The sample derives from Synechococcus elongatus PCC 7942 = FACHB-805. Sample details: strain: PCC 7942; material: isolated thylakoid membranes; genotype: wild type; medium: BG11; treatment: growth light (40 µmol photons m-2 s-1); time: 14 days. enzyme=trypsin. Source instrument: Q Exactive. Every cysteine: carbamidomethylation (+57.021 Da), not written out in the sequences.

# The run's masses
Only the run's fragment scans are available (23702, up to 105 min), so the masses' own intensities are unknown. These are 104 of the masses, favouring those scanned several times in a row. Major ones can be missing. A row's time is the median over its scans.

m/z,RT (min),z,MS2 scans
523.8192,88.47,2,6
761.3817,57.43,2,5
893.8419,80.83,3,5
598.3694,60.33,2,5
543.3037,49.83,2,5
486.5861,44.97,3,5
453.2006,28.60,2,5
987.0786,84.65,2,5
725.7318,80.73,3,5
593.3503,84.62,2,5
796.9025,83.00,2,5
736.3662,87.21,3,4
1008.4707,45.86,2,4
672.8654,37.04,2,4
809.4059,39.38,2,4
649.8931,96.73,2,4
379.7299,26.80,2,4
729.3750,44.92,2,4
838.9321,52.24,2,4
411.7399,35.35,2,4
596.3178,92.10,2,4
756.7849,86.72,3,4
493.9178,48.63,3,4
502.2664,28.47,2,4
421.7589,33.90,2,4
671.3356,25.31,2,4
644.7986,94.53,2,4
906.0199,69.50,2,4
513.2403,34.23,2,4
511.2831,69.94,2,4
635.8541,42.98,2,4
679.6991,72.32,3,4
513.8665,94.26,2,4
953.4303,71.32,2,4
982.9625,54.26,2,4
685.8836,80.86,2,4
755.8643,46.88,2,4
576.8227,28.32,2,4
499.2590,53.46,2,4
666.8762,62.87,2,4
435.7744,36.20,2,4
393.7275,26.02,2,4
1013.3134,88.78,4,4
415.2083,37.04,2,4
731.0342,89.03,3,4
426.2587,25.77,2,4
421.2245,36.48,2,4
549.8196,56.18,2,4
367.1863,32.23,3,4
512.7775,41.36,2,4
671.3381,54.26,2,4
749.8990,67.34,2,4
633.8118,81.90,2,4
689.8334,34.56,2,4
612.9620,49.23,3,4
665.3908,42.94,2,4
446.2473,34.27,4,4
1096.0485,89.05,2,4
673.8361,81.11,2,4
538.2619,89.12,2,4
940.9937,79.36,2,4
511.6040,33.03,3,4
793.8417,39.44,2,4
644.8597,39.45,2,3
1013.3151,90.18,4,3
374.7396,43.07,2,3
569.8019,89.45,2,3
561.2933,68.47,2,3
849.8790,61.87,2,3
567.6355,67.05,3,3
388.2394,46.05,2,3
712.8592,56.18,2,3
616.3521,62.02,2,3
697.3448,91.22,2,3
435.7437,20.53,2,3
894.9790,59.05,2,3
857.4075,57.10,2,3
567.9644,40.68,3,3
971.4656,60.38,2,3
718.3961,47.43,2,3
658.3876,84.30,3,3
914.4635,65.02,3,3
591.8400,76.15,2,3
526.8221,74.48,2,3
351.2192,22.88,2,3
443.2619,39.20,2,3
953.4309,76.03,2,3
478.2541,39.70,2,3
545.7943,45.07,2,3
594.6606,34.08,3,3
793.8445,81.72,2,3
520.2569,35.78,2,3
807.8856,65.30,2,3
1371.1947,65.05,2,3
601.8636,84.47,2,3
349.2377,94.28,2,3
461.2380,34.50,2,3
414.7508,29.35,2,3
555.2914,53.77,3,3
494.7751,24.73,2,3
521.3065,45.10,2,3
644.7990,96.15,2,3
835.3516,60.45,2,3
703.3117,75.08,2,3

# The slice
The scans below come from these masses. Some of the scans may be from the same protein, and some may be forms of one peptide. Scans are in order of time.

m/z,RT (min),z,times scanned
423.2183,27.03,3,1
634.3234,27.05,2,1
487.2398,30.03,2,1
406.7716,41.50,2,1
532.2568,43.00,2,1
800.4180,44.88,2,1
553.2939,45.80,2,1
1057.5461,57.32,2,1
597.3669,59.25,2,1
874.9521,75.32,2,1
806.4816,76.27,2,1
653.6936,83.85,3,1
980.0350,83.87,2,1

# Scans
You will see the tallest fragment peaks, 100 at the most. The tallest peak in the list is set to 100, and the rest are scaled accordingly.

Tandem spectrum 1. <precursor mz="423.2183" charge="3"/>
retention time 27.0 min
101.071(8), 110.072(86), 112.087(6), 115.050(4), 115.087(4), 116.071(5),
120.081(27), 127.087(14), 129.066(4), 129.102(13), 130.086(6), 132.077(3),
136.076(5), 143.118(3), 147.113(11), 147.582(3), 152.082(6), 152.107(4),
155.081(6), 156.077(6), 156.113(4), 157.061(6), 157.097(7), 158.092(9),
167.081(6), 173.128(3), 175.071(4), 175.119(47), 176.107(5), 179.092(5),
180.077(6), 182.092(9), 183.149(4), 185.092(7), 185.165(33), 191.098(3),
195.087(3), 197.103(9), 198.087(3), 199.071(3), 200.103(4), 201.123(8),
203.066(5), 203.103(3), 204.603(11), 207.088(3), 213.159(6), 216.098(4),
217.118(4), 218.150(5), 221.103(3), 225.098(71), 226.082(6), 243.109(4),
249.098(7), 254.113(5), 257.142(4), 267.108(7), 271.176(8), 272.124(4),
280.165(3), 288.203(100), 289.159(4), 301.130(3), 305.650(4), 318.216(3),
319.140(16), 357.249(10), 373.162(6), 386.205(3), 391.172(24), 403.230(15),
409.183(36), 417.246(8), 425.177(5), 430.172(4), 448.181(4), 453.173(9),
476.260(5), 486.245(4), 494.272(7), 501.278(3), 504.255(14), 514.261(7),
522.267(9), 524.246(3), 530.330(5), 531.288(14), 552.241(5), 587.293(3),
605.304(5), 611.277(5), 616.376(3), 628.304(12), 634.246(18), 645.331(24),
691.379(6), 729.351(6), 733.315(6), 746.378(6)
What each peak is: {"175.119": "y1 +R", "288.203": "y2 +L", "403.230": "y3 +D", "531.288": "y4 +Q", "645.331": "y5 +N", "746.378": "y6 +T", "225.098": "b2 +HS", "409.183": "b4 +PS", "522.267": "b5 +L", "158.092": "y1-NH3", "271.176": "y2-NH3", "386.205": "y3-NH3", "514.261": "y4-NH3", "257.142": "y4-H2O++", "628.304": "y5-NH3", "729.351": "y6-NH3", "207.088": "b2-H2O", "391.172": "b4-H2O", "504.255": "b5-H2O", "605.304": "b6-H2O", "197.103": "a2", "494.272": "a5", "157.097": "int SP-CO", "167.081": "int SP-H2O", "173.128": "int SL-CO", "185.092": "int SP", "198.087": "int TN-H2O", "201.123": "int SL", "216.098": "int TN", "243.109": "int NQ", "254.113": "int SPS-H2O", "272.124": "int SPS", "101.071": "imm Q", "110.072": "imm H", "112.087": "imm R-NH3"}
Best match: HSPSLTNQDLR, very strong
Protein: Putative OxPP cycle protein OpcA (opcA, Q54709)

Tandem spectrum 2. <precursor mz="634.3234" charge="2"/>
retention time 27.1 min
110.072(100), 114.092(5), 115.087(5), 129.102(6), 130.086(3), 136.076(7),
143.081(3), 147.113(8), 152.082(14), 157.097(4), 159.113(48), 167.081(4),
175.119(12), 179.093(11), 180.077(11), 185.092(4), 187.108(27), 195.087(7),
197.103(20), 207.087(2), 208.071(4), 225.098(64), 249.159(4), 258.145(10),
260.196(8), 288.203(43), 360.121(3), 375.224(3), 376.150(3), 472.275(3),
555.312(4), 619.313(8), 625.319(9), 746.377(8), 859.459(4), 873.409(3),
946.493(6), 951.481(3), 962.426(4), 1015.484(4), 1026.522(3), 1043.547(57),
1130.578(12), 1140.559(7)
The same neutral mass as scan 1, in a different charge state and at about the same time. The peaks in common include that scan's b2, y1, y2 and y6.
What each peak is: {"175.119": "y1 +R", "288.203": "y2 +L", "746.377": "y6", "859.459": "y7 +L", "946.493": "y8 +S", "1043.547": "y9 +P", "1130.578": "y10 +S", "225.098": "b2 +HS", "1026.522": "y9-NH3", "207.087": "b2-H2O", "962.426": "b9-H2O", "197.103": "a2", "625.319": "precursor-H2O++", "157.097": "int SP-CO", "167.081": "int SP-H2O", "185.092": "int SP", "110.072": "imm H"}
Best match: HSPSLTNQDLR, very strong
Protein: Putative OxPP cycle protein OpcA (opcA, Q54709)

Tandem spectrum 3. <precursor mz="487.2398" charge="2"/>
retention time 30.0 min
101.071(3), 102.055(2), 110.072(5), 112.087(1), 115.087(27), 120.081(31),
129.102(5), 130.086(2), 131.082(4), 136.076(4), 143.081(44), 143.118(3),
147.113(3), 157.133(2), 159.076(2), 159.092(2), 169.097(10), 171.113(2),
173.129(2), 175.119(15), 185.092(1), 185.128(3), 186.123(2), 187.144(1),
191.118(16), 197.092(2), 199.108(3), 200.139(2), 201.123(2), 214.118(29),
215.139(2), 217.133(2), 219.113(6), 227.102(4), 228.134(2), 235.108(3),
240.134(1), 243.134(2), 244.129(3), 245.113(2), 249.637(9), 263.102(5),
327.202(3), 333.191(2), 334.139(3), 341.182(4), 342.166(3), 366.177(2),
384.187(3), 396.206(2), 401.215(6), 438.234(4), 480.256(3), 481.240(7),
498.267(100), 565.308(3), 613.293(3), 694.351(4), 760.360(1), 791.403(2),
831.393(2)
What each peak is: {"175.119": "y1 +R", "401.215": "y3 +PE", "498.267": "y4 +P", "249.637": "y4++", "613.293": "y5 +D", "760.360": "y6 +F", "831.393": "y7 +A", "143.081": "b2 +AA", "214.118": "b3 +A", "384.187": "y3-NH3", "480.256": "y4-H2O", "481.240": "y4-NH3", "115.087": "a2", "186.123": "a3", "191.118": "int AF-CO", "199.108": "int PE-CO", "219.113": "int AF", "227.102": "int PE", "235.108": "int FD-CO", "263.102": "int FD", "334.139": "int AFD", "102.055": "imm E", "112.087": "imm R-NH3", "120.081": "imm F"}
Best match: AAAFDPPER, very strong
Protein: Putative OxPP cycle protein OpcA (opcA, Q54709)

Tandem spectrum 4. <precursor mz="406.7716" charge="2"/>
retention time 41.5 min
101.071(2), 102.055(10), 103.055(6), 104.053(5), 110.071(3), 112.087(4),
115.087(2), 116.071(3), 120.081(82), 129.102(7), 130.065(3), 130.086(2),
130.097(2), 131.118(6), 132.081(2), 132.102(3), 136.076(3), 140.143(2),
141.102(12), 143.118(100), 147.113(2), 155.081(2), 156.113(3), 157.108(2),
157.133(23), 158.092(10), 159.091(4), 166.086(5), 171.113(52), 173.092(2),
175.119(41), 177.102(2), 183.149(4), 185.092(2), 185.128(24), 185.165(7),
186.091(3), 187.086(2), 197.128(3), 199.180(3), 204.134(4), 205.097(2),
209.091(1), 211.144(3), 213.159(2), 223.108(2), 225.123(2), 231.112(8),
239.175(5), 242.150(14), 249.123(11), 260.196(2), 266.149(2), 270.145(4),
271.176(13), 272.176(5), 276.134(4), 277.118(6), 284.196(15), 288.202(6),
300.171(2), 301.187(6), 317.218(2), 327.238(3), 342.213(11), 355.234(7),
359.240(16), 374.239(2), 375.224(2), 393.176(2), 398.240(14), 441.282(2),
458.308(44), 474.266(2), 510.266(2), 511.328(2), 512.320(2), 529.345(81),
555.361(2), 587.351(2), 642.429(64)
What each peak is: {"175.119": "y1 +R", "288.202": "y2 +L", "359.240": "y3 +A", "458.308": "y4 +V", "529.345": "y5 +A", "642.429": "y6 +I", "171.113": "b2 +AV", "284.196": "b3 +I", "355.234": "b4 +A", "157.108": "y1-H2O", "158.092": "y1-NH3", "271.176": "y2-NH3", "342.213": "y3-NH3", "441.282": "y4-NH3", "512.320": "y5-NH3", "143.118": "a2", "327.238": "a4", "157.133": "int IA-CO", "185.128": "int IA", "185.165": "int VI-CO", "213.159": "int VI", "242.150": "int AVA", "112.087": "imm R-NH3"}
Best match: AVIAVALR, very strong
Protein: Putative OxPP cycle protein OpcA (opcA, Q54709)

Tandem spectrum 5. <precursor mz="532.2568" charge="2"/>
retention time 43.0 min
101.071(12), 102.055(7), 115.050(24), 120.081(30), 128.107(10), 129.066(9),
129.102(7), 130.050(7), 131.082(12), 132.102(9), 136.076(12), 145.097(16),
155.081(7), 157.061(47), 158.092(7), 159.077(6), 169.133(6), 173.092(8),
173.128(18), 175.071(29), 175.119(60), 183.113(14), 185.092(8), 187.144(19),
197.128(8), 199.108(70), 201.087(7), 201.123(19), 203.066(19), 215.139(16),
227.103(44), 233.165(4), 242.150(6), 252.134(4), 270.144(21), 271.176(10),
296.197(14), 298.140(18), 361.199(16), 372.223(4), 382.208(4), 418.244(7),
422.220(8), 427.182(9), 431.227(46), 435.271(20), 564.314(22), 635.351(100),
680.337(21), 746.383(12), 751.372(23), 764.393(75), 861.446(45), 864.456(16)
What each peak is: {"175.119": "y1 +R", "435.271": "y3 +FL", "564.314": "y4 +E", "635.351": "y5 +A", "764.393": "y6 +E", "861.446": "y7 +P", "431.227": "y7++", "203.066": "b2 +SD", "158.092": "y1-NH3", "271.176": "y2-NH3", "418.244": "y3-NH3", "746.383": "y6-H2O", "422.220": "y7-H2O++", "175.071": "a2", "173.092": "int EA-CO", "199.108": "int PE-CO", "201.087": "int EA", "227.103": "int PE", "298.140": "int PEA", "427.182": "int PEAE", "102.055": "imm E", "120.081": "imm F"}
Best match: SDPEAEFLR, very strong
Protein: Putative OxPP cycle protein OpcA (opcA, Q54709)

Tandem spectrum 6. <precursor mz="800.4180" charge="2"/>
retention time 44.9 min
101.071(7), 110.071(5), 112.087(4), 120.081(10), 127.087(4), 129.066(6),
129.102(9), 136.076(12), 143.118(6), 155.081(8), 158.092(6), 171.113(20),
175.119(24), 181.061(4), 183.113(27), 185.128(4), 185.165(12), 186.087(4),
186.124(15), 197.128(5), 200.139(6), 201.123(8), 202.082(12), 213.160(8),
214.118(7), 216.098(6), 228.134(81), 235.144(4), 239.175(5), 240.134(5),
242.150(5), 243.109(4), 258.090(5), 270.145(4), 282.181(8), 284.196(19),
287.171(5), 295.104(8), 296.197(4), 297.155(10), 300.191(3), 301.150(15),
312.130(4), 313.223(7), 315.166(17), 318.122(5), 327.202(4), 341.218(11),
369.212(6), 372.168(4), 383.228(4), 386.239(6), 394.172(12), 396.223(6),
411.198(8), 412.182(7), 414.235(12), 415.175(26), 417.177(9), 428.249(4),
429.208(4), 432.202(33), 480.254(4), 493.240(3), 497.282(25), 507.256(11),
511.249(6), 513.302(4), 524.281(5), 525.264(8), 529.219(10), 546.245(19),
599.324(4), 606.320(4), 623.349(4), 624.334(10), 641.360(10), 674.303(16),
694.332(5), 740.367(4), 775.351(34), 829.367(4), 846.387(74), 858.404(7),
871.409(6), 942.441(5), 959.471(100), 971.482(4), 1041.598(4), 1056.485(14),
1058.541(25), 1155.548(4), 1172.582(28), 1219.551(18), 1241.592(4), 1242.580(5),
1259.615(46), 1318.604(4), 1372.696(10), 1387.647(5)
What each peak is: {"175.119": "y1 +R", "432.202": "y3 +PC", "546.245": "y4 +N", "674.303": "y5 +Q", "775.351": "y6 +T", "846.387": "y7 +A", "959.471": "y8 +I", "1058.541": "y9 +V", "1172.582": "y10 +N", "1259.615": "y11 +S", "1372.696": "y12 +L", "129.066": "b2 +GA", "228.134": "b3 +V", "341.218": "b4 +L", "428.249": "b5 +S", "641.360": "b7 +NV", "158.092": "y1-NH3", "318.122": "y2-NH3", "415.175": "y3-NH3", "529.219": "y4-NH3", "829.367": "y7-NH3", "942.441": "y8-NH3", "1155.548": "y10-NH3", "1242.580": "y11-NH3", "524.281": "b6-H2O", "525.264": "b6-NH3", "623.349": "b7-H2O", "624.334": "b7-NH3", "101.071": "a2", "200.139": "a3", "313.223": "a4", "143.118": "int AV-CO", "171.113": "int AV", "183.113": "int LS-H2O", "185.128": "int IA", "185.165": "int VL-CO", "186.124": "int NV-CO", "201.123": "int LS", "202.082": "int SN", "213.160": "int VL", "214.118": "int NV", "243.109": "int QN", "258.090": "int PC", "282.181": "int VLS-H2O", "284.196": "int AVL", "297.155": "int LSN-H2O", "300.191": "int VLS", "301.150": "int SNV", "315.166": "int LSN", "327.202": "int NVI", "414.235": "int VLSN", "112.087": "imm R-NH3"}
Best match: GAVLSNVIATQNPCR, very strong
Protein: Putative OxPP cycle protein OpcA (opcA, Q54709)

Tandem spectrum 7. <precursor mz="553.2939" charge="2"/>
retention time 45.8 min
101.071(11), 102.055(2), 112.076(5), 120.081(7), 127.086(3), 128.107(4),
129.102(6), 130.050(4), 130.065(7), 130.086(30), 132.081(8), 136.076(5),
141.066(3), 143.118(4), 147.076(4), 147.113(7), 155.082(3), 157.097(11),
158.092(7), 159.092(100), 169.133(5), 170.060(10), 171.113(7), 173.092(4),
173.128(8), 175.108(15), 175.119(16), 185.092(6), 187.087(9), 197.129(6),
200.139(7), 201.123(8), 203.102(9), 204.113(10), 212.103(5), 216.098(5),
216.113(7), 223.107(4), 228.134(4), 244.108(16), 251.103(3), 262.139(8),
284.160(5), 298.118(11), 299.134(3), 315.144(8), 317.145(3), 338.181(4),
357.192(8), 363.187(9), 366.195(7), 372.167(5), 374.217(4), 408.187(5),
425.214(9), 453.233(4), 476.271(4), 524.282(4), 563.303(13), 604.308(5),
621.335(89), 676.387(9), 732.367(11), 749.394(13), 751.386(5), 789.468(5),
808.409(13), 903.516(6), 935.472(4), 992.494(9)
What each peak is: {"175.119": "y1 +R", "338.181": "y2 +Y", "425.214": "y3 +S", "524.282": "y4 +V", "621.335": "y5 +P", "749.394": "y6 +Q", "935.472": "y7 +W", "992.494": "y8 +G", "171.113": "b2 +LG", "357.192": "b3 +W", "158.092": "y1-NH3", "408.187": "y3-NH3", "604.308": "y5-NH3", "732.367": "y6-NH3", "366.195": "y6-H2O++", "143.118": "a2", "169.133": "int PV-CO", "197.129": "int PV", "216.113": "int GW-CO", "223.107": "int SY-CO", "244.108": "int GW", "251.103": "int SY", "284.160": "int PVS", "315.144": "int WQ", "372.167": "int GWQ", "101.071": "imm Q", "136.076": "imm Y", "159.092": "imm W"}
Best match: LGWQPVSYR, very strong
Protein: Putative OxPP cycle protein OpcA (opcA, Q54709)

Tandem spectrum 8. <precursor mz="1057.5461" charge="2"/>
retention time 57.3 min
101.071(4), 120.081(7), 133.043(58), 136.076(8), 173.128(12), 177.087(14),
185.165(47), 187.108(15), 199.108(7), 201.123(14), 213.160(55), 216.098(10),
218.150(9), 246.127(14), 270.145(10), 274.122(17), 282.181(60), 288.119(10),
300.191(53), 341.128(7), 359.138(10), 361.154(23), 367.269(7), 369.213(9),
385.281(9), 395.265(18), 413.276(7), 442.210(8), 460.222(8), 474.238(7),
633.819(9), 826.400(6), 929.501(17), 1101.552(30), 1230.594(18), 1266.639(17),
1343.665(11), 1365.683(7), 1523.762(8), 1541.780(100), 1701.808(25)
What each peak is: {"177.087": "y2 +SA", "929.501": "y9", "1101.552": "y11 +GD", "1230.594": "y12 +E", "1541.780": "y15 +PTL", "1701.808": "y16 +C", "213.160": "b2 +IV", "300.191": "b3 +S", "413.276": "b4 +L", "1523.762": "y15-H2O", "282.181": "b3-H2O", "395.265": "b4-H2O", "185.165": "a2", "385.281": "a4", "173.128": "int SL-CO", "187.108": "int VS", "199.108": "int PT", "201.123": "int SL", "246.127": "int LC-CO", "274.122": "int LC", "288.119": "int SAE", "341.128": "int CPT-H2O", "359.138": "int CPT", "361.154": "int SLC", "369.213": "int PISA", "460.222": "int VSLC", "133.043": "imm C(cam)"}
Best match: IVSLCPTLEGDRPISAEVSA, strong
Protein: Putative OxPP cycle protein OpcA (opcA, Q54709)

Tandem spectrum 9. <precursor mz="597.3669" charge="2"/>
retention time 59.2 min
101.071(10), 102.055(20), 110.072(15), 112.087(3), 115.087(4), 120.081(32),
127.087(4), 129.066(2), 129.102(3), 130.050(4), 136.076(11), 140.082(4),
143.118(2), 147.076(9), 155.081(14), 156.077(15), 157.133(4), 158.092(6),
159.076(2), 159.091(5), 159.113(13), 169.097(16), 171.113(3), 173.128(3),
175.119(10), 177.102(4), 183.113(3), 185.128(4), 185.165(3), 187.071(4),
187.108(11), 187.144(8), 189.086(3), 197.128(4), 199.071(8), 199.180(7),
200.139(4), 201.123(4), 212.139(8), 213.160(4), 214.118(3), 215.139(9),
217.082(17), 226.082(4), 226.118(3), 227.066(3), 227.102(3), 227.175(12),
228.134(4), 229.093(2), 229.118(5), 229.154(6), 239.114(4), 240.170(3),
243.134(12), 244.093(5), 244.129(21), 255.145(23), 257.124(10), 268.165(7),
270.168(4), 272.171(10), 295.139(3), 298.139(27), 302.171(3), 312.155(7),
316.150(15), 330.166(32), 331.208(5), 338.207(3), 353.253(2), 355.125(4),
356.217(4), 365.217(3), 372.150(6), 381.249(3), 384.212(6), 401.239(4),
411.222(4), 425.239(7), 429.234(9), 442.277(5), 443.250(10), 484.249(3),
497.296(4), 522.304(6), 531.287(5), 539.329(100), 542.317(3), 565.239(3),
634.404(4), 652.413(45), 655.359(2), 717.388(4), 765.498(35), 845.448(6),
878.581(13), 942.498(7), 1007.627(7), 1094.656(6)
What each peak is: {"175.119": "y1 +R", "272.171": "y2 +P", "442.277": "y4 +GL", "539.329": "y5 +P", "270.168": "y5++", "652.413": "y6 +L", "765.498": "y7 +L", "878.581": "y8 +L", "1007.627": "y9 +E", "1094.656": "y10 +S", "187.108": "b2 +VS", "316.150": "b3 +E", "429.234": "b4 +L", "542.317": "b5 +L", "158.092": "y1-NH3", "255.145": "y2-NH3", "522.304": "y5-NH3", "169.097": "b2-H2O", "298.139": "b3-H2O", "411.222": "b4-H2O", "159.113": "a2", "401.239": "a4", "127.087": "int PG-CO", "143.118": "int GL-CO", "155.081": "int PG", "171.113": "int GL", "189.086": "int SE-CO", "199.071": "int SE-H2O", "199.180": "int LL-CO", "215.139": "int EL-CO", "217.082": "int SE", "227.175": "int LL", "243.134": "int EL", "268.165": "int LPG", "312.155": "int SEL-H2O", "330.166": "int SEL", "338.207": "int ELL-H2O", "356.217": "int ELL", "365.217": "int PGLP", "381.249": "int LLPG", "443.250": "int SELL", "102.055": "imm E", "112.087": "imm R-NH3"}
Best match: VSELLLPGLPR, very strong
Protein: Putative OxPP cycle protein OpcA (opcA, Q54709)

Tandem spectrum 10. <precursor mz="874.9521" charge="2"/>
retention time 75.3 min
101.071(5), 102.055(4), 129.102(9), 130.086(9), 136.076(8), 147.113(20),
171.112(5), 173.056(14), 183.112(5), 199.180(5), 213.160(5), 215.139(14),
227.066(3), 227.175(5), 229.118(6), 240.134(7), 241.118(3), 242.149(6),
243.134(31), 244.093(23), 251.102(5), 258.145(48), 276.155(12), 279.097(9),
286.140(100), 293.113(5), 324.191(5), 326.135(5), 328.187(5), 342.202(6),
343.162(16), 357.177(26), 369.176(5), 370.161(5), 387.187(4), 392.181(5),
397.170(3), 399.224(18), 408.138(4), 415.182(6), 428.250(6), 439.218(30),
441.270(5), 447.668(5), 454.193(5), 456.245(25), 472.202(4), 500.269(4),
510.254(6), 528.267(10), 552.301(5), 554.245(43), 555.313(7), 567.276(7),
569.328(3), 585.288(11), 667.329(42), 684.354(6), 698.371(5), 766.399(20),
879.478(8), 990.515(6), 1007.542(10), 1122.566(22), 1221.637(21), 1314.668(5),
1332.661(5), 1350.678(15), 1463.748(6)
What each peak is: {"147.113": "y1 +K", "276.155": "y2 +E", "439.218": "y3 +Y", "554.245": "y4 +D", "667.329": "y5 +I", "766.399": "y6 +V", "879.478": "y7 +L", "1007.542": "y8 +Q", "1122.566": "y9 +D", "1221.637": "y10 +V", "1350.678": "y11 +E", "173.056": "b2 +DG", "286.140": "b3 +L", "399.224": "b4 +L", "528.267": "b5 +E", "129.102": "y1-H2O", "130.086": "y1-NH3", "990.515": "y8-NH3", "1332.661": "y11-H2O", "510.254": "b5-H2O", "258.145": "a3", "500.269": "a5", "171.112": "int GL", "199.180": "int LL-CO", "213.160": "int LV", "215.139": "int LE-CO", "227.175": "int LL", "229.118": "int EV", "242.149": "int QL", "243.134": "int LE", "244.093": "int DQ", "251.102": "int DY-CO", "279.097": "int DY", "293.113": "int YE", "324.191": "int LEV-H2O", "328.187": "int VID", "342.202": "int LEV", "343.162": "int VDQ", "357.177": "int DQL", "392.181": "int IDY", "408.138": "int DYE", "441.270": "int LVID", "456.245": "int VDQL", "472.202": "int EVDQ", "101.071": "imm Q", "102.055": "imm E", "136.076": "imm Y"}
Best match: DGLLEVDQLVIDYEK, very strong
Protein: Putative OxPP cycle protein OpcA (opcA, Q54709)

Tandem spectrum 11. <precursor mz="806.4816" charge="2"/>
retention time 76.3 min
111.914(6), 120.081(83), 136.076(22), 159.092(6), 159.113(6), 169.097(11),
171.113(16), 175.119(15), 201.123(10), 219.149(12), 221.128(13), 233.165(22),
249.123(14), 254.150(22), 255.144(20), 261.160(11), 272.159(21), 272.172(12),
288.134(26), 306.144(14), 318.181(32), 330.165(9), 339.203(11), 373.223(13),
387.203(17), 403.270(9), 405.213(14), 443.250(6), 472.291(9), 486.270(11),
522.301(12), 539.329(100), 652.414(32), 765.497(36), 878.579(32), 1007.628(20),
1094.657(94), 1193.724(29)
Compared with scan 9, the neutral mass is about 418.23 Da heavier. The peaks in common include scan 9's y1, y2, y5, y6, y7, y8, y9 and y10.
What each peak is: {"175.119": "y1 +R", "272.172": "y2 +P", "539.329": "y5 +PGL", "652.414": "y6 +L", "765.497": "y7 +L", "878.579": "y8 +L", "1007.628": "y9 +E", "1094.657": "y10 +S", "1193.724": "y11 +V", "171.113": "b2 +IG", "272.159": "b3 +T", "255.144": "y2-NH3", "522.301": "y5-NH3", "254.150": "b3-H2O", "221.128": "int TF-CO", "249.123": "int TF", "288.134": "int GTF-H2O", "306.144": "int GTF", "330.165": "int SEL", "405.213": "int GTFV", "443.250": "int SELL", "120.081": "imm F"}
Best match: IGTFVSELLLPGLPR, very strong
Protein: Putative OxPP cycle protein OpcA (opcA, Q54709)

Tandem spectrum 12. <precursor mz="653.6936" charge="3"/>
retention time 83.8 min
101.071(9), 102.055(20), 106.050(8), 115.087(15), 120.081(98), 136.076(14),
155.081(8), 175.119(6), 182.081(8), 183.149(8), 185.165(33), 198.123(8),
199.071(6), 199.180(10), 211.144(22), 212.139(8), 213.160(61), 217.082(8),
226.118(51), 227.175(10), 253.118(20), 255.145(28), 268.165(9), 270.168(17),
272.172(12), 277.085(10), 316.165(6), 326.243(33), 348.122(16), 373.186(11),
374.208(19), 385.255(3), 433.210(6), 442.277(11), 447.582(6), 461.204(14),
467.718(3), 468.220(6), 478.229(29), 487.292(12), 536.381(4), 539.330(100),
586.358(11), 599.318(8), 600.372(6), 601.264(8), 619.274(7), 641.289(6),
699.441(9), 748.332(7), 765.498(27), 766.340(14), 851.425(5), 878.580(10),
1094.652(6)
Relative to scan 11, this peptide measures about 347.11 Da heavier. Recurring here: that scan's y1, y2, y5, y7, y8 and y10. Moved by the same mass: that scan's b3 to 619.274 (b6 here).
What each peak is: {"175.119": "y1 +R", "272.172": "y2 +P", "385.255": "y3 +L", "442.277": "y4 +G", "539.330": "y5 +P", "270.168": "y5++", "765.498": "y7 +LL", "878.580": "y8 +L", "1094.652": "y10 +SE", "277.085": "b2 +M(+15.99)E", "348.122": "b3 +A", "461.204": "b4 +I", "619.274": "b6 +GT", "766.340": "b7 +F", "255.145": "y2-NH3", "601.264": "b6-H2O", "748.332": "b7-H2O", "433.210": "a4", "155.081": "int PG", "183.149": "int LP-CO", "199.071": "int SE-H2O", "199.180": "int LL-CO", "211.144": "int LP", "217.082": "int SE", "227.175": "int LL", "268.165": "int LPG", "102.055": "imm E", "120.081": "imm F"}
Best match: M(+15.99)EAIGTFVSELLLPGLPR, very strong
Protein: Putative OxPP cycle protein OpcA (opcA, Q54709)

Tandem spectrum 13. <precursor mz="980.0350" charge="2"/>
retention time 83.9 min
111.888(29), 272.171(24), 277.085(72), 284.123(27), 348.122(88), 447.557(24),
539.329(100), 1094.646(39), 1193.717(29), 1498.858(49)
Same neutral mass as scan 12, in a different charge state and at about the same time. The peaks in common include that scan's b2, b3, y2, y5 and y10.
What each peak is: {"272.171": "y2 +PR", "539.329": "y5 +PGL", "1094.646": "y10", "1193.717": "y11 +V", "1498.858": "y14 +GTF", "277.085": "b2 +M(+15.99)E", "348.122": "b3 +A", "284.123": "b3-CH4SO"}
Best match: M(+15.99)EAIGTFVSELLLPGLPR, strong
Protein: Putative OxPP cycle protein OpcA (opcA, Q54709)

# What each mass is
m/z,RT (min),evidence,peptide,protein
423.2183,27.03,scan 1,HSPSLTNQDLR,opcA
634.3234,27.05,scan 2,HSPSLTNQDLR,opcA
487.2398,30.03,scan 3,AAAFDPPER,opcA
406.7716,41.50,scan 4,AVIAVALR,opcA
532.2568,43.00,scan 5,SDPEAEFLR,opcA
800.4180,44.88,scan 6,GAVLSNVIATQNPCR,opcA
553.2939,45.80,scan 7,LGWQPVSYR,opcA
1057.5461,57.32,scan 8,IVSLCPTLEGDRPISAEVSA,opcA
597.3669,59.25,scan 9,VSELLLPGLPR,opcA
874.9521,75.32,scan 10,DGLLEVDQLVIDYEK,opcA
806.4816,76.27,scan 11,IGTFVSELLLPGLPR,opcA
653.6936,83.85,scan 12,M(+15.99)EAIGTFVSELLLPGLPR,opcA
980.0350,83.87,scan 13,M(+15.99)EAIGTFVSELLLPGLPR,opcA

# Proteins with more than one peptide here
- Scans 1, 2, 3, 4, 5, 6, 7, 8, 9, 10, 11, 12 and 13: 11 peptides of Putative OxPP cycle protein OpcA (opcA, Q54709). These scans cover residues 115-160, 187-204, 237-245, 272-280, 282-296, 313-321 and 433-440 of its 445 residues.